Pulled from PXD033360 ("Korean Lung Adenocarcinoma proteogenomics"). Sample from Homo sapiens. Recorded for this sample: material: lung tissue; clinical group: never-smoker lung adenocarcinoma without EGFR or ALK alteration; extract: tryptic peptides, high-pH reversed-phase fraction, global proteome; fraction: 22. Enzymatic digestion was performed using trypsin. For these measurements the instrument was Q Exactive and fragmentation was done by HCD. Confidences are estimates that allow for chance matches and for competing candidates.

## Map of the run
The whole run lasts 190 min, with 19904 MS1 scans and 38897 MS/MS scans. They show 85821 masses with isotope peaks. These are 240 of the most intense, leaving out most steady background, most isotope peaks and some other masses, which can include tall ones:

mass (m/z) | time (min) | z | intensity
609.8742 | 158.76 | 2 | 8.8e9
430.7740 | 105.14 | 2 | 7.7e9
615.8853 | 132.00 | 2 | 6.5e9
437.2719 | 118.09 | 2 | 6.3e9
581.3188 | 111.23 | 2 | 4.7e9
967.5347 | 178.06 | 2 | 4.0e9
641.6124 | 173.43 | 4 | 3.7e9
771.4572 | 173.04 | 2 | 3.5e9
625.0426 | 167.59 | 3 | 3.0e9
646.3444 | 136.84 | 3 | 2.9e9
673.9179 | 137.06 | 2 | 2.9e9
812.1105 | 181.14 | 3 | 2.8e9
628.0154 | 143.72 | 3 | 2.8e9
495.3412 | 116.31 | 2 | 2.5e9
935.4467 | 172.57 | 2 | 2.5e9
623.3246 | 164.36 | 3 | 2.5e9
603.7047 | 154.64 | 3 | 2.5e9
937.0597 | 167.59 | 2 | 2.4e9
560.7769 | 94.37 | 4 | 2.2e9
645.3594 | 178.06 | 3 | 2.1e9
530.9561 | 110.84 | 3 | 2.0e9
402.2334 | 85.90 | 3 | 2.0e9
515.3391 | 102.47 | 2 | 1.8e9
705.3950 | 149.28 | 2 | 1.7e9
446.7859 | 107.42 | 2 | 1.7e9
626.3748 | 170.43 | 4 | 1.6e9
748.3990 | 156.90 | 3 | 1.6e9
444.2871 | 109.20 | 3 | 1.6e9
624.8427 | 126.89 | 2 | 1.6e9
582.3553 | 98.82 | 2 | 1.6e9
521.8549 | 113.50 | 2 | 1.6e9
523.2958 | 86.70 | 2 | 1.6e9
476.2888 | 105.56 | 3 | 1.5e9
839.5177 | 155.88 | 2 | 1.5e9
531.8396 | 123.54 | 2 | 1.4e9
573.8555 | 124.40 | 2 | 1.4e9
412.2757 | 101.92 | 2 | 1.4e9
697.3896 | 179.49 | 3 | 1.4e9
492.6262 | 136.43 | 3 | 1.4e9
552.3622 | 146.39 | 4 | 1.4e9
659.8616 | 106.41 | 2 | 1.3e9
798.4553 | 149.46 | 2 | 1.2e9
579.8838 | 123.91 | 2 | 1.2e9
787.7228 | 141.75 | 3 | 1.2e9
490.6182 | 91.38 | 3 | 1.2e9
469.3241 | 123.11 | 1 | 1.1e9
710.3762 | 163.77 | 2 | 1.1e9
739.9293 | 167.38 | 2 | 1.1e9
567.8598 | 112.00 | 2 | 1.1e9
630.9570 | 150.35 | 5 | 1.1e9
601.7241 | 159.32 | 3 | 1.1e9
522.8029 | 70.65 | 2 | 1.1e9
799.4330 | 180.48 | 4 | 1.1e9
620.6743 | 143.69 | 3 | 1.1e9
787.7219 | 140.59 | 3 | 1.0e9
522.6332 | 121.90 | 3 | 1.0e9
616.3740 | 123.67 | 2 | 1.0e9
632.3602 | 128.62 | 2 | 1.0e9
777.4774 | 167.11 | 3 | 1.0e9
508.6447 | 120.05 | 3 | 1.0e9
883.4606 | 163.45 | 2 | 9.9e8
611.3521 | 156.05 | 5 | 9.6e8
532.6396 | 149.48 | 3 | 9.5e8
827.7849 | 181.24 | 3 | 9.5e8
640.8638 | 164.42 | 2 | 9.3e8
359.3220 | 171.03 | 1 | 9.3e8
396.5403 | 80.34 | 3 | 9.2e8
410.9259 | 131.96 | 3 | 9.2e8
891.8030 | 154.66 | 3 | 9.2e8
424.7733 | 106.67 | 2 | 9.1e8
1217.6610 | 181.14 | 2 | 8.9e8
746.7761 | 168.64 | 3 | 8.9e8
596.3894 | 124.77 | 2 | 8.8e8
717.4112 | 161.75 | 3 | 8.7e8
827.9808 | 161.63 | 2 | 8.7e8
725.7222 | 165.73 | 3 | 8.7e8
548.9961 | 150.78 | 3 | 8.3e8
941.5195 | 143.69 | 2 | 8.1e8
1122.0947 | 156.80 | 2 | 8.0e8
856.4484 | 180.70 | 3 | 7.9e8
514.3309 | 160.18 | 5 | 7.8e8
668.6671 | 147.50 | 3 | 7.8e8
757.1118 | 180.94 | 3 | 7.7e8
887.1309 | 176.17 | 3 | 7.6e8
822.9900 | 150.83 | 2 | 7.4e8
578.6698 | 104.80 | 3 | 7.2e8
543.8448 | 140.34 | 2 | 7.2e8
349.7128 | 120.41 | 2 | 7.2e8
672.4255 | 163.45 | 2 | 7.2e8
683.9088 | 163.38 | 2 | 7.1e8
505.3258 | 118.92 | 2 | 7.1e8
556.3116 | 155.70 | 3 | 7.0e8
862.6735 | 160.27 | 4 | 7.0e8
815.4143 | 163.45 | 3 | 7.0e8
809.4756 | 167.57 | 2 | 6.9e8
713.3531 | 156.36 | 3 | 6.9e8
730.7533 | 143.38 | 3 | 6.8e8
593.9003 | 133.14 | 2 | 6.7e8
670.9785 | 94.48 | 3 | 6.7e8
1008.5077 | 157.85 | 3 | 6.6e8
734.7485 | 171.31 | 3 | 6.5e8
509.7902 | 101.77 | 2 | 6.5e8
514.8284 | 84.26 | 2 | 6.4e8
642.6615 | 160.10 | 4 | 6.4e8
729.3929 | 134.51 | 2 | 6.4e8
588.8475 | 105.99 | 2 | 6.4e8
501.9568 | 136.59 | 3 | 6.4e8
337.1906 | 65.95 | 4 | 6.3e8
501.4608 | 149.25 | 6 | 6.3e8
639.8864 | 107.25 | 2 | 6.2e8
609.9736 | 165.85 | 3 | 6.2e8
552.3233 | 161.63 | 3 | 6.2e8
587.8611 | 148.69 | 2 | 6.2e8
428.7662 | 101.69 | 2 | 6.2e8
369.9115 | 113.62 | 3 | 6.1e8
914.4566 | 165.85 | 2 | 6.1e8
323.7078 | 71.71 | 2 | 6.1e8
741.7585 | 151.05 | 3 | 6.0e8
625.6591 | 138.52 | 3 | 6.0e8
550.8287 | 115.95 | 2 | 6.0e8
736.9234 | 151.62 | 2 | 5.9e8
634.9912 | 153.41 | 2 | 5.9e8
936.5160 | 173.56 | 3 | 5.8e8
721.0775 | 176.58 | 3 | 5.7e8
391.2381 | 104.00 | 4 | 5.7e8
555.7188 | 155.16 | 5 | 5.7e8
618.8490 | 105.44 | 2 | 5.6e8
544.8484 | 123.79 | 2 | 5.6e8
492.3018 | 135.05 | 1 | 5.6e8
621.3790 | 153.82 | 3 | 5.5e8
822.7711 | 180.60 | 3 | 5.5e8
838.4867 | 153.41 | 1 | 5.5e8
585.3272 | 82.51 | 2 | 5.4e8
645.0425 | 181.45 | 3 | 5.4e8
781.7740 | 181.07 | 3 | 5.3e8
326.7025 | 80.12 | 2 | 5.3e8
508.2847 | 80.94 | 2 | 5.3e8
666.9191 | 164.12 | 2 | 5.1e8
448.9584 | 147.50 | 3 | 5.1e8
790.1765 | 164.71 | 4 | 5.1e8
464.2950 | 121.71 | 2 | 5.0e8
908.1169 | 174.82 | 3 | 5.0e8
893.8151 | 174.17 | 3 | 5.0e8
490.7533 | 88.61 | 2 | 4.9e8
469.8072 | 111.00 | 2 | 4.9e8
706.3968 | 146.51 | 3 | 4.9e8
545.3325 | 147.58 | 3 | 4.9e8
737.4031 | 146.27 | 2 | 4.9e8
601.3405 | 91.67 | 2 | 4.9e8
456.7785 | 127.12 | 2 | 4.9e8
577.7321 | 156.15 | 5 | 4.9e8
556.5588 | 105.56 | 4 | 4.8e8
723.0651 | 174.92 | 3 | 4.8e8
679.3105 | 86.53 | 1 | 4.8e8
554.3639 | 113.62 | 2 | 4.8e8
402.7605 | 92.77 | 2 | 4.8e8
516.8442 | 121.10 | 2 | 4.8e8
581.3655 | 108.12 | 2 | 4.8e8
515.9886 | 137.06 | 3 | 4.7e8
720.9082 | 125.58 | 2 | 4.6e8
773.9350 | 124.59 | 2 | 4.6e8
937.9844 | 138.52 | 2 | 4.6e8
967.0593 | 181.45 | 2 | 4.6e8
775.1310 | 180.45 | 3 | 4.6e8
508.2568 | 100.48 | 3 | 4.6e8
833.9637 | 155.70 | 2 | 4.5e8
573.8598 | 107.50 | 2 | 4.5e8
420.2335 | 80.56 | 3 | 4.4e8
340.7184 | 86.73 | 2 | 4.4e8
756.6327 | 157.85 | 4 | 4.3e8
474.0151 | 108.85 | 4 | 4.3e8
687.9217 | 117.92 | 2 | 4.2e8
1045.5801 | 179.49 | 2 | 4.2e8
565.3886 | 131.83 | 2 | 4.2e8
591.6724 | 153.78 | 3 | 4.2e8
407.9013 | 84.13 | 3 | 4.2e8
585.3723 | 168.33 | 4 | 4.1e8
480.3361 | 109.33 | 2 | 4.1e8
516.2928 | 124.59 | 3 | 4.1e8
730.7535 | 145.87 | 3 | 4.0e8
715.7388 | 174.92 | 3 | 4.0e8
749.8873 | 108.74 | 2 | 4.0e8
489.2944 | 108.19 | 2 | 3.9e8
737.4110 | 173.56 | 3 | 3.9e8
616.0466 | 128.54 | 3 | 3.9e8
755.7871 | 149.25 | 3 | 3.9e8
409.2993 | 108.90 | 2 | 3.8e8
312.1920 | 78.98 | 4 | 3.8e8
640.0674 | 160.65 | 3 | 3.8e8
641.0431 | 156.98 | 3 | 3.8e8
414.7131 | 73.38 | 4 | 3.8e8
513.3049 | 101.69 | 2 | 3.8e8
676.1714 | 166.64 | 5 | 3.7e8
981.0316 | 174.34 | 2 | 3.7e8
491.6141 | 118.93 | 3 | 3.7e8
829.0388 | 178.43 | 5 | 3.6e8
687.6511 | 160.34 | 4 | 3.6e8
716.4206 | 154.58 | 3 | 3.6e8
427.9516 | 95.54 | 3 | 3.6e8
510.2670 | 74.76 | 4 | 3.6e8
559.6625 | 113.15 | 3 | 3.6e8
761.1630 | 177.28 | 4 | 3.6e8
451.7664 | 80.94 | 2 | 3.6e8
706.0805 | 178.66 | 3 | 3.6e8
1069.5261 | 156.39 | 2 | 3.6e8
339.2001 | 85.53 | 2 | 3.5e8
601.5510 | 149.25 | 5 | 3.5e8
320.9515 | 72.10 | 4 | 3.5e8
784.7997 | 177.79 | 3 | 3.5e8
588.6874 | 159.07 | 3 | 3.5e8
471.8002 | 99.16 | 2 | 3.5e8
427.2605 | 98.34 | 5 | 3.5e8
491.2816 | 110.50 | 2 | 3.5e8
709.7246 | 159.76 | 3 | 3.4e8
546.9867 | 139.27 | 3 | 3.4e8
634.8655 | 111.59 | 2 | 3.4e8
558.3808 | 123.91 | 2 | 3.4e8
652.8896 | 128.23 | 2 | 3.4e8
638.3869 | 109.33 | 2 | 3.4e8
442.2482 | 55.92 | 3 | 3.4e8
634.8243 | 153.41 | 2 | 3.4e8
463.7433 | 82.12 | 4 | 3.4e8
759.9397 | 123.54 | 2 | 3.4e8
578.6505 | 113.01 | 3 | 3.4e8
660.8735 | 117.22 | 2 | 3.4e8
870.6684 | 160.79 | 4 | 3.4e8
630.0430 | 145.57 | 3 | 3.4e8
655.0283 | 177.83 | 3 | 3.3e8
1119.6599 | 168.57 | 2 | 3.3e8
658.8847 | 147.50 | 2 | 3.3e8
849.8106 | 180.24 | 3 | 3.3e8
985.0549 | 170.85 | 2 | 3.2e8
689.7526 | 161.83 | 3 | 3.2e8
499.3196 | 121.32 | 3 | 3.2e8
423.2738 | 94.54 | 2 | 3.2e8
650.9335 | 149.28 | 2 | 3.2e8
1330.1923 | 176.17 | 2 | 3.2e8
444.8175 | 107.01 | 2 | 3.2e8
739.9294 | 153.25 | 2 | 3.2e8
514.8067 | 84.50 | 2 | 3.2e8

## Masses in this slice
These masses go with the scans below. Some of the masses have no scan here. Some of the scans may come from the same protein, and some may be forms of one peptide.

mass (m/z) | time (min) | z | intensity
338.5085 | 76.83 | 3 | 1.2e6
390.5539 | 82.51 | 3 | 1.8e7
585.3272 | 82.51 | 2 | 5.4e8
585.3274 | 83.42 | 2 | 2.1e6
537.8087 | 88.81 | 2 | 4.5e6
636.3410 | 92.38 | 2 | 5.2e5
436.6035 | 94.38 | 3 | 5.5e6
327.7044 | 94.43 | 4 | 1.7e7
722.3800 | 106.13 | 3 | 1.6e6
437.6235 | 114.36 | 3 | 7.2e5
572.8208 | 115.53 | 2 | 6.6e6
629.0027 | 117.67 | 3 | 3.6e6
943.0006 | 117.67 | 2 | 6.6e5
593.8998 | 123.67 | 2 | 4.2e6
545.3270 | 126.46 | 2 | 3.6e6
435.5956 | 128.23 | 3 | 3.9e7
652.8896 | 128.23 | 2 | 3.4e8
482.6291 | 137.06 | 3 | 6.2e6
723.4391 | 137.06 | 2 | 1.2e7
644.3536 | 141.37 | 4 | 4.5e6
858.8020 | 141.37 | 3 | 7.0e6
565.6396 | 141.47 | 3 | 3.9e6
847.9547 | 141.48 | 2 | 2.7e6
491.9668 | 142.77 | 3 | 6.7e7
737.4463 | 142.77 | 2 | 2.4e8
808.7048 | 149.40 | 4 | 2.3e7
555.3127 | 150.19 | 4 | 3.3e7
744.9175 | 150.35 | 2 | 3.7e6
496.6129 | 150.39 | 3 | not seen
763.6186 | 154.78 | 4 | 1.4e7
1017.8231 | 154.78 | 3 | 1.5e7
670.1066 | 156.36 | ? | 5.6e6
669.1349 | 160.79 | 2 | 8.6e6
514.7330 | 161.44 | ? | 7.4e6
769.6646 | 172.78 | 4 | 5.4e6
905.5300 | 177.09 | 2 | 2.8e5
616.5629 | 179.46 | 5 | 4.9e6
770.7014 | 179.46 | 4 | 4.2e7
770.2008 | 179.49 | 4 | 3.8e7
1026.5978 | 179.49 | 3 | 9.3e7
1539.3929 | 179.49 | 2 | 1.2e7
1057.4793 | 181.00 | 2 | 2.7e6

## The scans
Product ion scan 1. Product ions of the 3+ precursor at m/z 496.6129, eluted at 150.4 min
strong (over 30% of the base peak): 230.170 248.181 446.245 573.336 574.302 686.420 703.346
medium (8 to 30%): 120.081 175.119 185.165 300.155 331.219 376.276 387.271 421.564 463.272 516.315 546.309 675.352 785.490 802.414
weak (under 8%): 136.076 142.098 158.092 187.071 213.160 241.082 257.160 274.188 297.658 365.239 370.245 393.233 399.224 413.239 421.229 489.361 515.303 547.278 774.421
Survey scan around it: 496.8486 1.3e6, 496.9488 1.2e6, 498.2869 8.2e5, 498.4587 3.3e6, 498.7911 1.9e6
Candidate peptides:
- (+229.16)-TDQEVLGELVR, 0.99
Protein: Growth hormone-regulated TBC protein 1 (GRTP1, Q5TC63)
Peak labels:
- b4, 703.346
- y5, 573.336
- y6, 686.420
- b2, 446.245
- b3, 574.302
- intact tag, 230.170
- y1, 175.119
- a4, 675.352
- int(LGE), 300.155
- b5, 802.414
- y3, 387.271
- y4, 516.315
- a3, 546.309
- b1, 331.219
- int(VL-CO), 185.165
- y7, 785.490
- y2-NH3, 257.160
- int(GE), 187.071
- y1-NH3, 158.092
- int(VL), 213.160
- int(LGEL), 413.239
- a5, 774.421
- y2, 274.188
- y3-NH3, 370.245
- int(EVLG), 399.224

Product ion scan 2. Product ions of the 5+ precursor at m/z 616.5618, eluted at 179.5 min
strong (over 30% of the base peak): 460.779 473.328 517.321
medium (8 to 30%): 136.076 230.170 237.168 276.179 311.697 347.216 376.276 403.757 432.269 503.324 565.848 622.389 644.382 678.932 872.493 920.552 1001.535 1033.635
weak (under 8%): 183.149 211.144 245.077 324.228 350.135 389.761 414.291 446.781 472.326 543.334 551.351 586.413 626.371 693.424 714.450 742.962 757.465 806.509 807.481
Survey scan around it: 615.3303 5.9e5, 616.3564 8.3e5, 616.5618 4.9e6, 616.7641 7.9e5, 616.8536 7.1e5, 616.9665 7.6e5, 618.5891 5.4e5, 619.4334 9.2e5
Candidate peptides:
- (+229.16)-ALHAAIGGIPLLAGEYIILC(+57.02)SEIPK(+229.16) selected as M+1, 0.99
Protein: Napsin-A (NAPSA, O96009)
Peak labels:
- y2, 473.328
- b8++, 460.779
- b9++, 517.321
- b5++, 347.216
- b4, 622.389
- y1, 376.276
- b9, 1033.635
- b4++, 311.697
- int(YIIL), 503.324
- y2++, 237.168
- imm Y, 136.076
- intact tag, 230.170
- b3++, 276.179
- b6++, 403.757
- b10++, 565.848
- b8, 920.552
- b7++, 432.269
- b12++, 678.932
- b15++, 807.481
- int(IP), 211.144
- b5, 693.424
- int(IP-CO), 183.149
- b3, 551.351
- y3, 586.413
- int(GEY), 350.135
- int(IPL), 324.228
- b2, 414.291
- b14++, 742.962
- b13++, 714.450
- b6, 806.509

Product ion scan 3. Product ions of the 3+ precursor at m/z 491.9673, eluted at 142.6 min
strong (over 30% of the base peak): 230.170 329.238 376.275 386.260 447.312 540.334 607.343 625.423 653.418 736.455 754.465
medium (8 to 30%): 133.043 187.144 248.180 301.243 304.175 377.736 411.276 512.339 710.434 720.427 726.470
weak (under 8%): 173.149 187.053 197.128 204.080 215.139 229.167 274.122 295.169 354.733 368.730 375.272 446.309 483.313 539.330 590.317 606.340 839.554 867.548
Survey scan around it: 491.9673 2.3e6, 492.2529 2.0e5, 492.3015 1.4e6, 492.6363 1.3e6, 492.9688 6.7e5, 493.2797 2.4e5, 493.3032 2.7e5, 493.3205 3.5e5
Candidate peptides:
- (+229.16)-VGPGLTLC(+57.02)AK(+229.16), 0.99
Protein: Napsin-A (NAPSA, O96009)
Peak labels:
- b4, 540.334
- y2, 447.312
- y3, 607.343
- y1, 376.275
- b5, 653.418
- intact tag, 230.170
- a5, 625.423
- b2, 386.260
- b6-H2O, 736.455
- b6, 754.465
- b1, 329.238
- y4, 720.427
- a1, 301.243
- int(LT-CO), 187.144
- a4, 512.339
- imm C(cam), 133.043
- a6, 726.470
- y3++, 304.175
- int(LT), 215.139
- b7, 867.548
- int(LT-H2O), 197.128
- y3-NH3, 590.317
- int(LC(+57.02)), 274.122
- a7, 839.554
- b3, 483.313

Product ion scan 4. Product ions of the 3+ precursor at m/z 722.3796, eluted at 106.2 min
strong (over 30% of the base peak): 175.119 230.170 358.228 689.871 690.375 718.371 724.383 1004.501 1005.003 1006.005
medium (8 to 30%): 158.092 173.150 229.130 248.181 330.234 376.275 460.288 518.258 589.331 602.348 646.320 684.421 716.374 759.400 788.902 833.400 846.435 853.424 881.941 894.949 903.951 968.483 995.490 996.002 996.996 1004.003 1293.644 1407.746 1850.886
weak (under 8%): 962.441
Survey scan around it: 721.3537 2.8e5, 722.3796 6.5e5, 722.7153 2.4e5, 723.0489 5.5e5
Candidate peptides:
- (+229.16)-QC(+57.02)QISK(+229.16)EDEETLAR, 0.99
Protein: CWF19-like protein 1 (CWF19L1, Q69YN2)
Peak labels:
- intact tag, 230.170
- y6, 718.371
- y1, 175.119
- b8++, 724.383
- b1, 358.228
- b11++, 903.951
- y5, 589.331
- y4, 460.288
- b3, 646.320
- b10++, 853.424
- p-H2O+++, 716.374
- b11-H2O++, 894.949
- b13++, 996.002
- y7, 833.400
- b2, 518.258
- a1, 330.234
- b9++, 788.902
- y1-NH3, 158.092
- b5, 846.435
- b4, 759.400
- b6++, 602.348
- y2-NH3, 229.130
- y8, 962.441

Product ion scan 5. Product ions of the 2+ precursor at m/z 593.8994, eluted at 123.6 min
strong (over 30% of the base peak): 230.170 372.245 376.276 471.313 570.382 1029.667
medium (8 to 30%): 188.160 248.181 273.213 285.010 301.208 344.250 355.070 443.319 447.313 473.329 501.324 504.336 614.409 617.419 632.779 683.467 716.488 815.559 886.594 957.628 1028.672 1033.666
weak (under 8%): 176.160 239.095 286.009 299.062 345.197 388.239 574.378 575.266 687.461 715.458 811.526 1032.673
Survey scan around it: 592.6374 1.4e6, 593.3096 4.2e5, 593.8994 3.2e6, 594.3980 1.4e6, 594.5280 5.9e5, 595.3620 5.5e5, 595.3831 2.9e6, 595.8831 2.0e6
Candidate peptides:
- (+229.16)-AAVVLQK(+229.16), 0.99
Protein: Unconventional myosin-Vb (MYO5B, Q9ULV0)
Peak labels:
- intact tag, 230.170
- b3, 471.313
- y1, 376.276
- b2, 372.245
- b4, 570.382
- b1, 301.208
- y3, 617.419
- y4, 716.488
- y2, 504.336
- b5, 683.467
- a1, 273.213
- y6, 886.594
- a3, 443.319
- a2, 344.250
- y5, 815.559
- b6, 811.526

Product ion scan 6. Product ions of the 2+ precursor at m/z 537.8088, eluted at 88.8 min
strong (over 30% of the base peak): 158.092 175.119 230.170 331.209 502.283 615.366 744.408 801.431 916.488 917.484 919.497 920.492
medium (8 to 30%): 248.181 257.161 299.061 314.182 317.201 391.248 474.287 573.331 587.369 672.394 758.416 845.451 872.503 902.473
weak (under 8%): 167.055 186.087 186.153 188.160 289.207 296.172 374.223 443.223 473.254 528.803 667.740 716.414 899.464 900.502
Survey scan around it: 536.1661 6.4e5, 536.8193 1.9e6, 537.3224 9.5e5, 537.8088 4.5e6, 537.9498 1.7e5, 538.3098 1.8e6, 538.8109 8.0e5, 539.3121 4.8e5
Candidate peptides:
- (+229.16)-SGQIEGVR, 0.99
Protein: PH-interacting protein (PHIP, Q8WWQ0)
Peak labels:
- y1, 175.119
- b3, 502.283
- b6, 801.431
- intact tag, 230.170
- y3, 331.209
- b4, 615.366
- b5, 744.408
- y1-NH3, 158.092
- a4, 587.369
- y7, 758.416
- a3, 474.287
- a7, 872.503
- y3-NH3, 314.182
- b1, 317.201
- y2-NH3, 257.161
- y5, 573.331
- a5, 716.414
- b2, 374.223
- y4-NH3, 443.223
- p-H2O++, 528.803
- a1, 289.207
- int(GQ), 186.087
- b7, 900.502

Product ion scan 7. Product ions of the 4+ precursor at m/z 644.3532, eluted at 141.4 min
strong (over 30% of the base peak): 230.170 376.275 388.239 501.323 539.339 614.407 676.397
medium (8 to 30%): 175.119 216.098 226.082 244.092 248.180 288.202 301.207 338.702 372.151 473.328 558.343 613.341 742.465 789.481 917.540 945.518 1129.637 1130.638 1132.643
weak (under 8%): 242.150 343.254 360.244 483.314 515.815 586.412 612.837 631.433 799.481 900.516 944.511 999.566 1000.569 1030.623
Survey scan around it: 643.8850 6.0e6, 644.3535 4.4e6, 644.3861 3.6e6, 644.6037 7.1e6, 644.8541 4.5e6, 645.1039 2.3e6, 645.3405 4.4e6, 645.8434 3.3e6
Candidate peptides:
- (+229.16)-ASLLQNESTNEQLQIHYK(+229.16), 0.99
Protein: COP9 signalosome complex subunit 4 (COPS4, Q9BT78)
Peak labels:
- b3, 501.323
- b4, 614.407
- y2, 539.339
- y3, 676.397
- b2, 388.239
- y1, 376.275
- intact tag, 230.170
- b5, 742.465
- y4, 789.481
- a3, 473.328
- int(NE-H2O), 226.082
- y5, 917.540
- y3++, 338.702
- int(NE), 244.092
- b1, 301.207
- int(TN), 216.098
- int(QNE), 372.151
- a4, 586.412
- int(LQ), 242.150
- b3-H2O, 483.314
- y6, 1030.623
- y5-NH3, 900.516
- a2, 360.244
- y6++, 515.815
Likely co-fragmented peptide: (+229.16)-ISQLQAELR, 2+, precursor 643.89. Ions: y1 175.119, y2 288.202, b3 558.343, b5 799.481, y8 944.511, b7 999.566

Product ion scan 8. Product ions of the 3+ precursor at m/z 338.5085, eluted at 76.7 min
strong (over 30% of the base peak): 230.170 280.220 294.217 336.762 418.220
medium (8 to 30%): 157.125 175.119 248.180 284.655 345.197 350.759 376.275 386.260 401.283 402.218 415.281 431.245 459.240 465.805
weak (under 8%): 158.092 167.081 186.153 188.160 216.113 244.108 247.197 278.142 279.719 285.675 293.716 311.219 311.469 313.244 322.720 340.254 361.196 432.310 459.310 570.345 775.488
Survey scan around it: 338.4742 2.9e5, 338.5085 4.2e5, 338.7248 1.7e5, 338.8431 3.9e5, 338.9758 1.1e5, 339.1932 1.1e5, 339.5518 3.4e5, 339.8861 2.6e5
Candidate peptides:
- (+229.16)-N(+0.98)GGHGWR, 0.99
Protein: Nephronectin (NPNT, Q6UXI9)
Peak labels:
- intact tag, 230.170
- y3, 418.220
- b3, 459.240
- a3, 431.245
- y1, 175.119
- b1, 345.197
- b2, 402.218
- y4++, 278.142
- y2, 361.196
- y1-NH3, 158.092

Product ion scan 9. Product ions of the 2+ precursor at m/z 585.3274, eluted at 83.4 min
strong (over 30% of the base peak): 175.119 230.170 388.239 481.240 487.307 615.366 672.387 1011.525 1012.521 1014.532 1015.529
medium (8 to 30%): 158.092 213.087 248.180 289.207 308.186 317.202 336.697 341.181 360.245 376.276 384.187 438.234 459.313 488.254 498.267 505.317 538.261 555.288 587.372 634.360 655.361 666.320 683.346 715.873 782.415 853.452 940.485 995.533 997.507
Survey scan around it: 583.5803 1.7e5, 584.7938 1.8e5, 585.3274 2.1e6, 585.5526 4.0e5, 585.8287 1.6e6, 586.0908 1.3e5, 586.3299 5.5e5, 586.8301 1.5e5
Candidate peptides:
- (+229.16)-SAVQGPPER, 0.99
Protein: Immunoglobulin heavy constant alpha 1 (IGHA1, P01876) (or a close relative)
Peak labels:
- b5, 672.387
- intact tag, 230.170
- y1, 175.119
- b3, 487.307
- b2, 388.239
- b4, 615.366
- y4-NH3, 481.240
- b1, 317.202
- y5, 555.288
- y4, 498.267
- y5-NH3, 538.261
- y8, 853.452
- y3-NH3, 384.187
- y6, 683.346
- a3, 459.313
- y7, 782.415
- a4, 587.372
- a2, 360.245
- b8, 995.533
- a1, 289.207
- y1-NH3, 158.092
- b5-NH3, 655.361
- y6-NH3, 666.320

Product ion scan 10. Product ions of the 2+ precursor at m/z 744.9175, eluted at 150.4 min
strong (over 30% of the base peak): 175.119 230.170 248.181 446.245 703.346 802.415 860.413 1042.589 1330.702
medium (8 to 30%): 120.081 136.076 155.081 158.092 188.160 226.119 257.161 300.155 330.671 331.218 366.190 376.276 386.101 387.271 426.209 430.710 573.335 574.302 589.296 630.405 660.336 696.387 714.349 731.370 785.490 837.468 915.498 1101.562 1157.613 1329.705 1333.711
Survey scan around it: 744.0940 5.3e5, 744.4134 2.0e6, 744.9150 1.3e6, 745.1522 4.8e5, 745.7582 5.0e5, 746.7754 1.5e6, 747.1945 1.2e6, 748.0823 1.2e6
Candidate peptides:
- (+229.16)-TDQEVLGELVR selected as M+1, 0.99
Protein: Growth hormone-regulated TBC protein 1 (GRTP1, Q5TC63)
Peak labels:
- intact tag, 230.170
- y1, 175.119
- b2, 446.245
- b4, 703.346
- b5, 802.415
- y9, 1042.589
- b8, 1101.562
- y3, 387.271
- y7, 785.490
- b1, 331.218
- int(LGE), 300.155
- y1-NH3, 158.092
- b6, 915.498
- y2-NH3, 257.161
- y10, 1157.613
- b3, 574.302
- y5, 573.335

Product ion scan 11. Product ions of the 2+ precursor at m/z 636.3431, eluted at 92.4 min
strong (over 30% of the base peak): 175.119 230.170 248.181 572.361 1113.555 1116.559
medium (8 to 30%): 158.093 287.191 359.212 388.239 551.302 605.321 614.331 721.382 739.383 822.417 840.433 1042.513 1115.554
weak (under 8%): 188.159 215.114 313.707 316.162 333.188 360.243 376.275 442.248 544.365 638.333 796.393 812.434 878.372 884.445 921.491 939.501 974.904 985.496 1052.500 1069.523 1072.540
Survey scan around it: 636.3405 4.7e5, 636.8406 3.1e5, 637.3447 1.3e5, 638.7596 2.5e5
Candidate peptides:
- (+229.16)-GTYSTTVTGR, 0.99
Protein: Apolipoprotein(a) (LPA, P08519)
Peak labels:
- intact tag, 230.170
- y1, 175.119
- b6-H2O, 822.417
- b6, 840.433
- b2, 388.239
- y7, 721.382
- b5, 739.383
- y1-NH3, 158.093
- b3, 551.302
- b1, 287.191
- y2-NH3, 215.114
- a6, 812.434
- y3-NH3, 316.162
- b7, 939.501
- b7-H2O, 921.491
- y8, 884.445
- b4, 638.333
- y3, 333.188
- y9, 985.496
- a2, 360.243

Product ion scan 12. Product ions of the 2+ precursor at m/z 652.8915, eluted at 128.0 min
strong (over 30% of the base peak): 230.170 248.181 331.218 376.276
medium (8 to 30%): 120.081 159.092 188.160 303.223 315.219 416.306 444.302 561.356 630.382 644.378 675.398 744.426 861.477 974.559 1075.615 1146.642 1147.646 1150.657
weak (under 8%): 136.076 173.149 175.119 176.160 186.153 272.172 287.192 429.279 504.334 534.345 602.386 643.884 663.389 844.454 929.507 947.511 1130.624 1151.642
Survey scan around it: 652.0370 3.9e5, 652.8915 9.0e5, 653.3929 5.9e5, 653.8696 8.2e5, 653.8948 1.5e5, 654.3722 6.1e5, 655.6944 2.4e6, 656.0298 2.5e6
Candidate peptides:
- (+229.16)-TLWNGQK(+229.16), 0.99
Protein: Adenylyl cyclase-associated protein 1 (CAP1, Q01518)
Peak labels:
- intact tag, 230.170
- y1, 376.276
- b1, 331.218
- b2, 444.302
- y4, 675.398
- y5, 861.477
- y3, 561.356
- b3, 630.382
- b4, 744.426
- a1, 303.223
- p-NH3++, 644.378
- y6, 974.559
- imm W, 159.092
- a2, 416.306
- a3, 602.386
- p-H2O++, 643.884
- y2, 504.334
- b6, 929.507
- y5-NH3, 844.454

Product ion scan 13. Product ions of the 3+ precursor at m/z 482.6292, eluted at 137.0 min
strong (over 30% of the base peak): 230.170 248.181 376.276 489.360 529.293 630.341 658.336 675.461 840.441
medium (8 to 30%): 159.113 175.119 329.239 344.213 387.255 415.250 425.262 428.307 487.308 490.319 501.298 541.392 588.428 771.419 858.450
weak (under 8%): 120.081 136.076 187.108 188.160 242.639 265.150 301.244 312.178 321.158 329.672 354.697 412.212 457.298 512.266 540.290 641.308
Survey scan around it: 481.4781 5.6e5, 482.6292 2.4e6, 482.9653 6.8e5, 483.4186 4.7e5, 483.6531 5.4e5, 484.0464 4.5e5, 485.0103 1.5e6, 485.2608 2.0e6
Candidate peptides:
- (+229.16)-NANELSVLK(+229.16), 0.99
Protein: Epidermal growth factor receptor kinase substrate 8-like protein 2 (EPS8L2, Q9H6S3)
Peak labels:
- y2, 489.360
- y1, 376.276
- b4, 658.336
- b3, 529.293
- intact tag, 230.170
- y4, 675.461
- a4, 630.341
- b6-H2O, 840.441
- b2, 415.250
- b1, 344.213
- y3, 588.428
- b5, 771.419
- int(SV-CO), 159.113
- b6, 858.450
- a3, 501.298
- a2, 387.255
- b4-NH3, 641.308
- int(SV), 187.108
- b3-NH3, 512.266

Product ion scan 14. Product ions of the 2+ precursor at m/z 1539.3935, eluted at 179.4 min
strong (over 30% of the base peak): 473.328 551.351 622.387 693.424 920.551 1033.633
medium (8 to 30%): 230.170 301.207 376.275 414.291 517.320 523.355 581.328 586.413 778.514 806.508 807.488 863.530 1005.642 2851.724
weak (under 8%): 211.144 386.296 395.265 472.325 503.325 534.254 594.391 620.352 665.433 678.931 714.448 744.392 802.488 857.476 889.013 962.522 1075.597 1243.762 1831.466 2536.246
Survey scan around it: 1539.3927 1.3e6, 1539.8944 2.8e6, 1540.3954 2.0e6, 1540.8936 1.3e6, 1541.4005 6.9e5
Candidate peptides:
- (+229.16)-ALHAAIGGIPLLAGEYIILC(+57.02)SEIPK(+229.16), 0.99
Protein: Napsin-A (NAPSA, O96009)
Peak labels:
- y2, 473.328
- b4, 622.387
- b5, 693.424
- b9, 1033.633
- b3, 551.351
- b8, 920.551
- b2, 414.291
- b6, 806.508
- intact tag, 230.170
- b1, 301.207
- y1, 376.275
- a3, 523.355
- a9, 1005.642
- b15++, 807.488
- b7, 863.530
- a6, 778.514
- y3, 586.413
- int(PLLAGE), 581.328
- b13++, 714.448
- y6, 962.522
- b11, 1243.762
- y7, 1075.597
- b12++, 678.931
- y5, 802.488
- a5, 665.433
- b16++, 889.013
- int(PLLA), 395.265
- int(YIIL), 503.325
- a2, 386.296
- a4, 594.391
- int(IP), 211.144

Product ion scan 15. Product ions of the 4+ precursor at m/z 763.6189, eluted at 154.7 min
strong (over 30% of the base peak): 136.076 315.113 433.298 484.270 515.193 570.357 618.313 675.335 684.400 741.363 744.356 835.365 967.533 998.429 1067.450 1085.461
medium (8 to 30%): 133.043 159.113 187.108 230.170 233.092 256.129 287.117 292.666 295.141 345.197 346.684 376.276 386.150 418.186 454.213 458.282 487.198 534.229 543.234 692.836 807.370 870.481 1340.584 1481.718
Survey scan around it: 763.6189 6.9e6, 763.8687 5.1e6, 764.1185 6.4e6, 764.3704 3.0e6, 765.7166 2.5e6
Candidate peptides:
- (+229.16)-DLC(+57.02)GC(+57.02)YSVSSVLPGC(+57.02)AEPWNHGK(+229.16), 0.99
Protein: Immunoglobulin heavy constant alpha 1 (IGHA1, P01876)
Peak labels:
- y6, 967.533
- b5, 835.365
- y2, 433.298
- b7-H2O, 1067.450
- y11++, 741.363
- imm Y, 136.076
- y3, 570.357
- y6++, 484.270
- b3, 618.313
- b4, 675.335
- b7, 1085.461
- int(PGC(+57.02)), 315.113
- int(PGC(+57.02)AE), 515.193
- b6, 998.429
- y4, 684.400
- a5, 807.370
- b2, 458.282
- intact tag, 230.170
- int(PGC(+57.02)A), 386.150
- b10-H2O, 1340.584
- y1, 376.276
- imm C(cam), 133.043
- b1, 345.197
- y11, 1481.718
- y10++, 692.836
- int(SV), 187.108
- int(SV-CO), 159.113
- y5, 870.481

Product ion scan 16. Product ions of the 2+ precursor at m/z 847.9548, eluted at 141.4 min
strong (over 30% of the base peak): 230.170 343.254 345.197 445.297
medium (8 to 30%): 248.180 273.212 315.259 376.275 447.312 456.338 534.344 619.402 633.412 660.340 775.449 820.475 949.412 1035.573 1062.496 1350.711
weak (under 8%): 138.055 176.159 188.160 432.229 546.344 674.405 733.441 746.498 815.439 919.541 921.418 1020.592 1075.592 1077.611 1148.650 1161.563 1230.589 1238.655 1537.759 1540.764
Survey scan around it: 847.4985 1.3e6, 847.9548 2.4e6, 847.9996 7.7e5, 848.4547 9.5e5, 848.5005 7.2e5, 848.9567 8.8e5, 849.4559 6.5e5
Candidate peptides:
- (+229.16)-N(+0.98)SLDC(+57.02)EIVSAK(+229.16), 0.99
Protein: Adenylyl cyclase-associated protein 1 (CAP1, Q01518)
Peak labels:
- intact tag, 230.170
- b1, 345.197
- y3, 534.344
- y1, 376.275
- b4, 660.340
- y10, 1350.711
- b6, 949.412
- y4, 633.412
- y2, 447.312
- y7, 1035.573
- b7, 1062.496
- y5, 746.498
- b8, 1161.563
- b2, 432.229
- a6, 921.418
- b9-H2O, 1230.589

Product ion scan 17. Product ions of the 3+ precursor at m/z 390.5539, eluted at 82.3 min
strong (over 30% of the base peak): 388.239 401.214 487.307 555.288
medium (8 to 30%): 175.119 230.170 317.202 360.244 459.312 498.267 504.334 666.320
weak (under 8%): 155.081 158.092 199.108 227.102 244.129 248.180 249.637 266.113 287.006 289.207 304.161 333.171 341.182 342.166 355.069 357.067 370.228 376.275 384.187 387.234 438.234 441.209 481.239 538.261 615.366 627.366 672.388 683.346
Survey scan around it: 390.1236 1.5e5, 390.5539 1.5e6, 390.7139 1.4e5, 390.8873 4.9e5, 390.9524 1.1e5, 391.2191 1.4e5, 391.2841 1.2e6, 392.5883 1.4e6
The same neutral mass as scan 9, in a different charge state. The peaks in common include that scan's b2, b3, b4, b5, y1, y4, y5 and y6.
Candidate peptides:
- (+229.16)-SAVQGPPER, 0.99
Protein: Immunoglobulin heavy constant alpha 1 (IGHA1, P01876) (or a close relative)
Peak labels:
- b2, 388.239
- b3, 487.307
- y5, 555.288
- y3, 401.214
- b1, 317.202
- a2, 360.244
- y1, 175.119
- y4, 498.267
- a3, 459.312
- y6-NH3, 666.320
- intact tag, 230.170
- y3-NH3, 384.187
- y4++, 249.637
- a1, 289.207
- int(GP), 155.081
- b4, 615.366
- b2-H2O, 370.228
- y4-NH3, 481.239
- int(PE), 227.102
- b5, 672.388
- y5-NH3, 538.261
- y6, 683.346
- y1-NH3, 158.092
- y6-H2O++, 333.171
- y2, 304.161
- int(PE-CO), 199.108

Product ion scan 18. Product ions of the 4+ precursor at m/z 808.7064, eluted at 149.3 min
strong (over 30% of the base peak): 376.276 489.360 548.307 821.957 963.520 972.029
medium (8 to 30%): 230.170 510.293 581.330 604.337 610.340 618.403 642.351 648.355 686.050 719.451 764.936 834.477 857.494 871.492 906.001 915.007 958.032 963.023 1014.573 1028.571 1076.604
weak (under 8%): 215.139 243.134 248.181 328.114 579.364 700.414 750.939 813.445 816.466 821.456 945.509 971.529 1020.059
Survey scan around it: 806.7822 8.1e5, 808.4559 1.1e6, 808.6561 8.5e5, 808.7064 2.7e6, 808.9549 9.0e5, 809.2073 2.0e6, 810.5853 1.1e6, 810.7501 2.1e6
Candidate peptides:
- (+229.16)-K(+229.16)WRVENQENVSNLVIEDTELK(+229.16) selected as M+1, 0.99
Protein: Adenylyl cyclase-associated protein 1 (CAP1, Q01518)
Peak labels:
- b12++, 972.029
- y1, 376.276
- y2, 489.360
- b9++, 821.957
- y6, 963.520
- b9+++, 548.307
- b13++, 1028.571
- y4, 719.451
- intact tag, 230.170
- y5, 834.477
- y3, 618.403
- y7, 1076.604
- b11++, 915.007
- b8++, 764.936
- b12+++, 648.355
- b11-H2O++, 906.001
- b13+++, 686.050
- b10++, 871.492
- b10+++, 581.330
- b12-H2O++, 963.023
- b8+++, 510.293
- b11+++, 610.340
- y6-H2O, 945.509
- y15-H2O++, 971.529
- b9-NH3++, 813.445
- int(IE), 243.134
- b5++, 579.364
- int(IE-CO), 215.139
- y5-H2O, 816.466
- b7++, 700.414
- b13-NH3++, 1020.059

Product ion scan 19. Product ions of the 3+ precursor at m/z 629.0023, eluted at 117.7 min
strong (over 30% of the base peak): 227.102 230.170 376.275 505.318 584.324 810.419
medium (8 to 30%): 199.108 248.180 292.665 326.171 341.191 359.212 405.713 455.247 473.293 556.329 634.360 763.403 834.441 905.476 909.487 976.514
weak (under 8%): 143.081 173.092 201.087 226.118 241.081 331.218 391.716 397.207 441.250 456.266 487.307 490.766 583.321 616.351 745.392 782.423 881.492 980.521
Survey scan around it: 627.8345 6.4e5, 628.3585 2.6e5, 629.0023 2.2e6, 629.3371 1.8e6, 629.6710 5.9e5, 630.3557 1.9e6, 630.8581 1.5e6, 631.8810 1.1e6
Candidate peptides:
- (+229.16)-EPQPEVAAAEEEK(+229.16), 0.99
Protein: Monocarboxylate transporter 4 (SLC16A3, O15427)
Peak labels:
- b3, 584.324
- b5, 810.419
- y1, 376.275
- int(PE), 227.102
- y2, 505.318
- intact tag, 230.170
- y3, 634.360
- y4, 763.403
- b1, 359.212
- y5, 834.441
- int(PE-CO), 199.108
- a3, 556.329
- int(PEV), 326.171
- b6, 909.487
- y6, 905.476
- y7, 976.514
- y4-H2O, 745.392
- y3-H2O, 616.351
- b2, 456.266
- y2-H2O, 487.307
- b7, 980.521
- a5, 782.423
- int(PQ), 226.118
- int(PEVA), 397.207
- a1, 331.218
- int(AE), 201.087
- int(AA), 143.081
- int(AE-CO), 173.092
- a6, 881.492

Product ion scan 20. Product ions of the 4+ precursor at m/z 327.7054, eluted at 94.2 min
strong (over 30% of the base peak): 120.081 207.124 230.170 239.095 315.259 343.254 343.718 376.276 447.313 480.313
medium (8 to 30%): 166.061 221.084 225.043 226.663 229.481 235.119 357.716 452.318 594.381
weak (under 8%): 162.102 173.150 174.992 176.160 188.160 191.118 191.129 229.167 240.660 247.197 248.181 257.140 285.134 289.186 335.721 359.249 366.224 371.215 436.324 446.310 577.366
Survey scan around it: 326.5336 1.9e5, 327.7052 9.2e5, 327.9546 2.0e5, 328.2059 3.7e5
Candidate peptides:
- (+229.16)-LHPHFAK(+229.16), 0.99
Protein: Hexokinase-2 (HK2, P52789)
Peak labels:
- imm F, 120.081
- b2, 480.313
- intact tag, 230.170
- b1, 343.254
- y1, 376.276
- int(HP-CO), 207.124
- y2, 447.313
- a1, 315.259
- int(HP), 235.119
- y3, 594.381
- a2, 452.318
- b4++, 357.716
- b2++, 240.660
- y4++, 366.224
- int(HF-CO), 257.140
- b3++, 289.186
- b3, 577.366
- y1-NH3, 359.249
- int(HF), 285.134

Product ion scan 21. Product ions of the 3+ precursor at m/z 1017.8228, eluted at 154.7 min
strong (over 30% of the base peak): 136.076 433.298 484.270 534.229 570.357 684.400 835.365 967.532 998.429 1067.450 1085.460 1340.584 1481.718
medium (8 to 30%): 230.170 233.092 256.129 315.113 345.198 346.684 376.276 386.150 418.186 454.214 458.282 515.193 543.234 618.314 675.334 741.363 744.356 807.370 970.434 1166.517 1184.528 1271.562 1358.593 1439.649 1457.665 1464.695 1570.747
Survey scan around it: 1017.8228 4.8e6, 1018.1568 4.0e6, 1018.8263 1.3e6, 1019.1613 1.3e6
Same neutral mass as scan 15, in a different charge state and at about the same time. Shared peaks include that scan's y1, y2, y3, y4, y6, y6++, y11 and y11++.
Candidate peptides:
- (+229.16)-DLC(+57.02)GC(+57.02)YSVSSVLPGC(+57.02)AEPWNHGK(+229.16), 0.99
Protein: Immunoglobulin heavy constant alpha 1 (IGHA1, P01876)
Peak labels:
- y6, 967.532
- b5, 835.365
- y2, 433.298
- y11, 1481.718
- b7-H2O, 1067.450
- y3, 570.357
- b7, 1085.460
- b10-H2O, 1340.584
- b6, 998.429
- y6++, 484.270
- imm Y, 136.076
- y4, 684.400
- b3, 618.314
- b4, 675.334
- y11++, 741.363
- int(PGC(+57.02)), 315.113
- b8, 1184.528
- b10, 1358.593
- int(PGC(+57.02)AE), 515.193
- intact tag, 230.170
- b12, 1570.747
- b9, 1271.562
- b11-H2O, 1439.649
- b1, 345.198
- b2, 458.282
- y1, 376.276
- a5, 807.370
- b11, 1457.665
- a6, 970.434
- int(PGC(+57.02)A), 386.150
- b8-H2O, 1166.517
- y11-NH3, 1464.695

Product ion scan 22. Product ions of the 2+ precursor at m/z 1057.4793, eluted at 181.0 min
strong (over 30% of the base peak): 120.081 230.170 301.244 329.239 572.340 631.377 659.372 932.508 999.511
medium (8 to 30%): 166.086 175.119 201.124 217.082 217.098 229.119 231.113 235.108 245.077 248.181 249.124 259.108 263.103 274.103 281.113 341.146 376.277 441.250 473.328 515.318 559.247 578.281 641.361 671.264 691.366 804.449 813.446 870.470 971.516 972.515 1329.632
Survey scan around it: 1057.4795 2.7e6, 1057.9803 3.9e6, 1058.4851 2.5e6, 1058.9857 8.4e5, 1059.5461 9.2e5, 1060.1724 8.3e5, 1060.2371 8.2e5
Candidate peptides:
- (+229.16)-VWGSPGGEGTGDLDEFDF, 0.99
Protein: Protein OS-9 (OS9, Q13438)
Peak labels:
- b4, 659.372
- intact tag, 230.170
- b1, 329.239
- imm F, 120.081
- b3, 572.340
- a4, 631.377
- a1, 301.244
- b8, 999.511
- int(DE), 245.077
- b2, 515.318
- y2-H2O, 263.103
- b12, 1329.632
- int(DL), 229.119
- b7, 870.470
- b6, 813.446
- b4-H2O, 641.361
- int(DE-CO), 217.082
- a8 isotope, 972.515
- y2, 281.113
- int(DL-CO), 201.124
- y1, 166.086
- a8, 971.516
- int(PGGE), 341.146
- int(TGD), 274.103

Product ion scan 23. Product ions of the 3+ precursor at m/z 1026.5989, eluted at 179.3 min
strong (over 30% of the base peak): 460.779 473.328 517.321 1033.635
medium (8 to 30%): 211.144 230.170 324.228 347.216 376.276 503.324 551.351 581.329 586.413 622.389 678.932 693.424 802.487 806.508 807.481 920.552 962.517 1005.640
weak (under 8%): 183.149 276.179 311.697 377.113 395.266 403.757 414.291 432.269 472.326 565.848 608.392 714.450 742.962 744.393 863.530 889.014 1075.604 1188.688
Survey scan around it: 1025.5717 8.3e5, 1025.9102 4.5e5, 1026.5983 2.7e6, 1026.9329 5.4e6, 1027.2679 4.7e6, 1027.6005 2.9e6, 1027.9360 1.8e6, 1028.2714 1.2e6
The same neutral mass as scan 14, in a different charge state and at about the same time. Recurring here: scan 14's b15++, b16++, y1, y2, y3, y5, y6 and y7.
Candidate peptides:
- (+229.16)-ALHAAIGGIPLLAGEYIILC(+57.02)SEIPK(+229.16), 0.99
Protein: Napsin-A (NAPSA, O96009)
Peak labels:
- y2, 473.328
- b9, 1033.635
- b8++, 460.779
- b9++, 517.321
- b4, 622.389
- b8, 920.552
- b5, 693.424
- int(YIIL), 503.324
- y1, 376.276
- b6, 806.508
- b15++, 807.481
- intact tag, 230.170
- y6, 962.517
- b5++, 347.216
- a9, 1005.640
- b12++, 678.932
- y3, 586.413
- int(IPL), 324.228
- int(IP), 211.144
- y5, 802.487
- b3, 551.351
- int(PLLAGE), 581.329
- b4++, 311.697
- b13++, 714.450
- b10++, 565.848
- int(IP-CO), 183.149
- y7, 1075.604
- b16++, 889.014
- b2, 414.291
- int(PLLA), 395.266
- b14++, 742.962
- b6++, 403.757
- b7, 863.530
- y8, 1188.688
- b7++, 432.269
- b3++, 276.179
- int(C(+57.02)SE), 377.113

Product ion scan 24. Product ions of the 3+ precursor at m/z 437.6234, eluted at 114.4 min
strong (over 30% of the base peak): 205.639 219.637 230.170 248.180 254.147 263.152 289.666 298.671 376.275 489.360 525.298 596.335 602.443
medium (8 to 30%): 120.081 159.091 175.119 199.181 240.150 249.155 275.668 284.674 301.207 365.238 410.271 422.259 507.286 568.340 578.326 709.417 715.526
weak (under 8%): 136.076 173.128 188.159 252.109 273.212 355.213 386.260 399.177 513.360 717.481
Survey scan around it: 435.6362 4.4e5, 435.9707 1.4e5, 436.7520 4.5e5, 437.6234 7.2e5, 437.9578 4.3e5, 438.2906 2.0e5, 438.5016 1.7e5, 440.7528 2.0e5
Candidate peptides:
- (+229.16)-AHSALLLK(+229.16), 0.98
Protein: Alpha-protein kinase 1 (ALPK1, Q96QP1)
Peak labels:
- y2, 489.360
- intact tag, 230.170
- y1, 376.275
- b3-H2O++, 254.147
- b3++, 263.152
- b4, 596.335
- b4-H2O++, 289.666
- b2++, 219.637
- b4++, 298.671
- y3, 602.443
- b3, 525.298
- b1, 301.207
- b5, 709.417
- a4, 568.340
- b3-H2O, 507.286
- b4-H2O, 578.326
- y4, 715.526
- a2, 410.271
- a1, 273.212
- b5++, 355.213

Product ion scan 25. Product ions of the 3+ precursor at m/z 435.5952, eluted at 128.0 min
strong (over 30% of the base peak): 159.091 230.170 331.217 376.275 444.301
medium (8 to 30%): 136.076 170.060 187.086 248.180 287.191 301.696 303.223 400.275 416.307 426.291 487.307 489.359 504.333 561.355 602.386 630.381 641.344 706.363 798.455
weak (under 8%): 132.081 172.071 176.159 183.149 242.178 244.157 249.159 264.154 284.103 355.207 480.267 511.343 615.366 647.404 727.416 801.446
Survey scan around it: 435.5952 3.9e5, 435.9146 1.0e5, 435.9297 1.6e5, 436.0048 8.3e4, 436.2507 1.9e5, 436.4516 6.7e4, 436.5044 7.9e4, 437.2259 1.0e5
The same neutral mass as scan 12, at another charge and at about the same time. Recurring here: scan 12's b1, b2, b3, y1, y2 and y3.
Candidate peptides:
- (+229.16)-TLWNGQK(+229.16), 0.99
Protein: Adenylyl cyclase-associated protein 1 (CAP1, Q01518)
Peak labels:
- y1, 376.275
- b2, 444.301
- imm W, 159.091
- b1, 331.217
- intact tag, 230.170
- a2, 416.307
- y3, 561.355
- y2-NH3, 487.307
- b3, 630.381
- a1, 303.223
- y2, 504.333
- b2-H2O, 426.291
- a3, 602.386
- b5, 801.446
- y2-NH3++, 244.157
- int(NG), 172.071

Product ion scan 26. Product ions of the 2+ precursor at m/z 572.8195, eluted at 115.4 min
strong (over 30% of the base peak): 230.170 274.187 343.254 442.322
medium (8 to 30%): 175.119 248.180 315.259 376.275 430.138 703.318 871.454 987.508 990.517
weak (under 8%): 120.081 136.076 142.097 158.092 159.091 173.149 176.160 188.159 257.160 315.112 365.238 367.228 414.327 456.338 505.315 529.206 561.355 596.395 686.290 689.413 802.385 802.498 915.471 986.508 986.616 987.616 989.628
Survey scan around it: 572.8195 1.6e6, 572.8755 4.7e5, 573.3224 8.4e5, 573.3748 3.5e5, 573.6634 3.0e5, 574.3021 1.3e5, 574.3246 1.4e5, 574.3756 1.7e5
Candidate peptides:
- (+229.16)-LVPGC(+57.02)DVR, 0.99
Protein: Hexokinase-2 (HK2, P52789)
Peak labels:
- y2, 274.187
- intact tag, 230.170
- b1, 343.254
- b2, 442.322
- y1, 175.119
- a1, 315.259
- b6, 871.454
- y6, 703.318
- int(PGC(+57.02)D), 430.138
- a2, 414.327
- y2-NH3, 257.160
- y7, 802.385
- y1-NH3, 158.092
- int(PGC(+57.02)DV), 529.206
- int(PGC(+57.02)), 315.112
- b4, 596.395
- y6-NH3, 686.290

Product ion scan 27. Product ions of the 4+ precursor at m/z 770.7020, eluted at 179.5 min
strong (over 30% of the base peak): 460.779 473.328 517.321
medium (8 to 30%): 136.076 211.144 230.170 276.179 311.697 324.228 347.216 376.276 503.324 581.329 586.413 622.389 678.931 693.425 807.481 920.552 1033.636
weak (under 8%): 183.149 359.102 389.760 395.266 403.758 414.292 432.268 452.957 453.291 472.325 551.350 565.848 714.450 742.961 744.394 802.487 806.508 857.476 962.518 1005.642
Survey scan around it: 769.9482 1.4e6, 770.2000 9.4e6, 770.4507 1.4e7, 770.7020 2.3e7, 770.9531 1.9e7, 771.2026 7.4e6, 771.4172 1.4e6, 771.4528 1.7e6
Candidate peptides:
- (+229.16)-ALHAAIGGIPLLAGEYIILC(+57.02)SEIPK(+229.16) selected as M+2, 0.99
Protein: Napsin-A (NAPSA, O96009)
Peak labels:
- y2, 473.328
- b8++, 460.779
- b9++, 517.321
- b4, 622.389
- b9, 1033.636
- b5++, 347.216
- b4++, 311.697
- imm Y, 136.076
- y1, 376.276
- int(YIIL), 503.324
- b3++, 276.179
- b8, 920.552
- b15++, 807.481
- b12++, 678.931
- intact tag, 230.170
- y3, 586.413
- int(IP), 211.144
- int(IPL), 324.228
- b5, 693.425
- int(PLLAGE), 581.329
- b13++, 714.450
- b10++, 565.848
- b3, 551.350
- b6, 806.508
- int(IP-CO), 183.149
- y5, 802.487
- b7++, 432.268
- y6, 962.518
- b2, 414.292
- int(PLLA), 395.266
- b14++, 742.961
- b6++, 403.758
- a9, 1005.642

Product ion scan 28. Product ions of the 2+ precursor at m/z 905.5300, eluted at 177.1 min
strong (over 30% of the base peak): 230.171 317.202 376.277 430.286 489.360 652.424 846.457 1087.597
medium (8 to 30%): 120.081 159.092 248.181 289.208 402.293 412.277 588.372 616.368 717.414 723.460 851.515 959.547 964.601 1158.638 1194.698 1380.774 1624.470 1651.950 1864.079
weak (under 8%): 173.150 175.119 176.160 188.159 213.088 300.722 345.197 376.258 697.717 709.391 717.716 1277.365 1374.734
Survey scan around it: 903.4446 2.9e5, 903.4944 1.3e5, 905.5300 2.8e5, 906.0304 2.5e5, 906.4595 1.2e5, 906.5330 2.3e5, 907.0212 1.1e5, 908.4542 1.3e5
Candidate peptides:
- (+229.16)-SIWTELQAYIK(+229.16), 0.99
Protein: Adenylyl cyclase-associated protein 1 (CAP1, Q01518)
Peak labels:
- intact tag, 230.171
- y1, 376.277
- b2, 430.286
- b1, 317.202
- b7, 1087.597
- b5, 846.457
- y2, 489.360
- y3, 652.424
- a2, 402.293
- b8, 1158.638
- b3, 616.368
- b4, 717.414
- y4, 723.460
- y9, 1380.774
- b6, 959.547
- y5, 851.515
- y6, 964.601
- imm W, 159.092
- a1, 289.208
- y8, 1194.698
- b2-H2O, 412.277
- a3, 588.372

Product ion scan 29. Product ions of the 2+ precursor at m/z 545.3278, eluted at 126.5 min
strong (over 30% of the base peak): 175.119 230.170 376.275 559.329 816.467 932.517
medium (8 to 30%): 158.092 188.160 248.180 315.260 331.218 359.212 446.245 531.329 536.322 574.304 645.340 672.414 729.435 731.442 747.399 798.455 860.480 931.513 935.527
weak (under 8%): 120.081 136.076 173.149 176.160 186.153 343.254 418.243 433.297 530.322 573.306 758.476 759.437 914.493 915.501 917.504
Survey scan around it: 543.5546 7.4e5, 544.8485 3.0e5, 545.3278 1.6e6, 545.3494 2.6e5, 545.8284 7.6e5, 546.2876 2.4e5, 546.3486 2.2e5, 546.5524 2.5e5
Candidate peptides:
- (+229.16)-ESLLSGVR, 0.99
Protein: Rho guanine nucleotide exchange factor 28 (ARHGEF28, Q8N1W1)
Peak labels:
- intact tag, 230.170
- y1, 175.119
- b3, 559.329
- b6, 816.467
- b4, 672.414
- y5, 531.329
- y7, 731.442
- b2, 446.245
- y1-NH3, 158.092
- b6-H2O, 798.455
- a1, 331.218
- b1, 359.212
- p-H2O++, 536.322
- b5, 759.437
- y4, 418.243

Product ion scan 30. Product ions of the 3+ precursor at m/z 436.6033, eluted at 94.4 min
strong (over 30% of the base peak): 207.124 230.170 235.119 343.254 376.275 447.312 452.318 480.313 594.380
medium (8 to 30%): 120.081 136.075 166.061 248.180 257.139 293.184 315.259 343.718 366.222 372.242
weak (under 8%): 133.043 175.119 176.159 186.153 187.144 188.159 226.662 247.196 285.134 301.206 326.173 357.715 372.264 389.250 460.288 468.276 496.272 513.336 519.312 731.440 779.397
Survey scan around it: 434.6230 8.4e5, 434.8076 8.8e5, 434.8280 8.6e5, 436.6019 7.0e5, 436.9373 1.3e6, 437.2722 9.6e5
The same neutral mass as scan 20, at another charge and at about the same time. Shared peaks include scan 20's b1, b2, b4++, y1, y2, y3 and y4++.
Candidate peptides:
- (+229.16)-LHPHFAK(+229.16), 0.99
Protein: Hexokinase-2 (HK2, P52789)
Peak labels:
- intact tag, 230.170
- b2, 480.313
- b1, 343.254
- y3, 594.380
- y1, 376.275
- y2, 447.312
- int(HP-CO), 207.124
- a2, 452.318
- int(HP), 235.119
- a1, 315.259
- imm F, 120.081
- y4++, 366.222
- int(HF-CO), 257.139
- y4, 731.440
- b4++, 357.715
- int(HF), 285.134

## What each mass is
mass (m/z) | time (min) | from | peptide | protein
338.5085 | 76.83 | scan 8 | (+229.16)-N(+0.98)GGHGWR | NPNT
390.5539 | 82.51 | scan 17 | (+229.16)-SAVQGPPER | IGHA1 (or a close relative)
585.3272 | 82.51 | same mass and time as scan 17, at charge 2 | (+229.16)-SAVQGPPER | IGHA1 (or a close relative)
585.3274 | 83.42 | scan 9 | (+229.16)-SAVQGPPER | IGHA1 (or a close relative)
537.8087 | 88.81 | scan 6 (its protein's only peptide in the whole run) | (+229.16)-SGQIEGVR | PHIP (rests on one peptide)
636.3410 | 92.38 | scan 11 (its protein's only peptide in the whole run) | (+229.16)-GTYSTTVTGR | LPA (rests on one peptide)
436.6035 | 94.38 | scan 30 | (+229.16)-LHPHFAK(+229.16) | HK2
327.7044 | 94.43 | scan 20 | (+229.16)-LHPHFAK(+229.16) | HK2
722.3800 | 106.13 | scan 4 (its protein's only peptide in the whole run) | (+229.16)-QC(+57.02)QISK(+229.16)EDEETLAR | CWF19L1 (rests on one peptide)
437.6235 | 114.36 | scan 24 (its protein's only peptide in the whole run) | (+229.16)-AHSALLLK(+229.16) | ALPK1 (rests on one peptide)
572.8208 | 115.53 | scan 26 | (+229.16)-LVPGC(+57.02)DVR | HK2
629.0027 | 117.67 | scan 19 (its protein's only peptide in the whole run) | (+229.16)-EPQPEVAAAEEEK(+229.16) | SLC16A3 (rests on one peptide)
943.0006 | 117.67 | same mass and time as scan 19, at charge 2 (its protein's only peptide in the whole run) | (+229.16)-EPQPEVAAAEEEK(+229.16) | SLC16A3 (rests on one peptide)
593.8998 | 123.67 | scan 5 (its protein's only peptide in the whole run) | (+229.16)-AAVVLQK(+229.16) | MYO5B (rests on one peptide)
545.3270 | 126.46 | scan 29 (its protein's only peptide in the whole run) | (+229.16)-ESLLSGVR | ARHGEF28 (rests on one peptide)
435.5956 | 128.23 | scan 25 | (+229.16)-TLWNGQK(+229.16) | CAP1
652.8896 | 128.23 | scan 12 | (+229.16)-TLWNGQK(+229.16) | CAP1
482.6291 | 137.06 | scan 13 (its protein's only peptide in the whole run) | (+229.16)-NANELSVLK(+229.16) | EPS8L2 (rests on one peptide)
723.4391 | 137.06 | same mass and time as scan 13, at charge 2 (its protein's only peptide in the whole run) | (+229.16)-NANELSVLK(+229.16) | EPS8L2 (rests on one peptide)
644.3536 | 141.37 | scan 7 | (+229.16)-ASLLQNESTNEQLQIHYK(+229.16) | COPS4
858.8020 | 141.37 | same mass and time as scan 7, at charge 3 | (+229.16)-ASLLQNESTNEQLQIHYK(+229.16) | COPS4
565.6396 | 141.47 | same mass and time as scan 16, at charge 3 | (+229.16)-N(+0.98)SLDC(+57.02)EIVSAK(+229.16) | CAP1
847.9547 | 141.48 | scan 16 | (+229.16)-N(+0.98)SLDC(+57.02)EIVSAK(+229.16) | CAP1
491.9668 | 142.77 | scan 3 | (+229.16)-VGPGLTLC(+57.02)AK(+229.16) | NAPSA
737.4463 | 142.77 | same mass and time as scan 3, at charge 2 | (+229.16)-VGPGLTLC(+57.02)AK(+229.16) | NAPSA
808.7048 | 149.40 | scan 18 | (+229.16)-K(+229.16)WRVENQENVSNLVIEDTELK(+229.16) selected as M+1 | CAP1
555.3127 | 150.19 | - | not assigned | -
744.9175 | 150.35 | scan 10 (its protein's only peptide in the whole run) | (+229.16)-TDQEVLGELVR selected as M+1 | GRTP1 (rests on one peptide)
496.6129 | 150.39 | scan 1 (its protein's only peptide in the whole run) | (+229.16)-TDQEVLGELVR | GRTP1 (rests on one peptide)
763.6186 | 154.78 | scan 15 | (+229.16)-DLC(+57.02)GC(+57.02)YSVSSVLPGC(+57.02)AEPWNHGK(+229.16) | IGHA1
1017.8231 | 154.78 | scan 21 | (+229.16)-DLC(+57.02)GC(+57.02)YSVSSVLPGC(+57.02)AEPWNHGK(+229.16) | IGHA1
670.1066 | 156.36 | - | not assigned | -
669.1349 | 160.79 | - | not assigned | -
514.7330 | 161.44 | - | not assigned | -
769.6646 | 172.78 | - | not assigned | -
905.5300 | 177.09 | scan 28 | (+229.16)-SIWTELQAYIK(+229.16) | CAP1
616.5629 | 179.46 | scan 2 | (+229.16)-ALHAAIGGIPLLAGEYIILC(+57.02)SEIPK(+229.16) selected as M+1 | NAPSA
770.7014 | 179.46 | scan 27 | (+229.16)-ALHAAIGGIPLLAGEYIILC(+57.02)SEIPK(+229.16) selected as M+2 | NAPSA
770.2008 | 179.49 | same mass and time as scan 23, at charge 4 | (+229.16)-ALHAAIGGIPLLAGEYIILC(+57.02)SEIPK(+229.16) | NAPSA
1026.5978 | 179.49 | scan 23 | (+229.16)-ALHAAIGGIPLLAGEYIILC(+57.02)SEIPK(+229.16) | NAPSA
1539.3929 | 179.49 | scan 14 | (+229.16)-ALHAAIGGIPLLAGEYIILC(+57.02)SEIPK(+229.16) | NAPSA
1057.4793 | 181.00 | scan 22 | (+229.16)-VWGSPGGEGTGDLDEFDF | OS9

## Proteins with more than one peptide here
- Scans 2, 3, 14, 23 and 27: 2 peptides of Napsin-A (NAPSA, O96009). These scans cover residues 267-276 and 298-322 of its 420 residues.
- Scans 9, 15, 17 and 21: 2 peptides of Immunoglobulin heavy constant alpha 1 (IGHA1, P01876). These scans cover residues 169-200 of its 398 residues. 1 of the peptides could also come from a close relative.
- Scans 12, 16, 18, 25 and 28: 4 peptides of Adenylyl cyclase-associated protein 1 (CAP1, Q01518). These scans cover residues 188-198, 328-348, 423-433 and 459-465 of its 475 residues.
- Scans 20, 26 and 30: 2 peptides of Hexokinase-2 (HK2, P52789). These scans cover residues 434-441 and 867-873 of its 917 residues.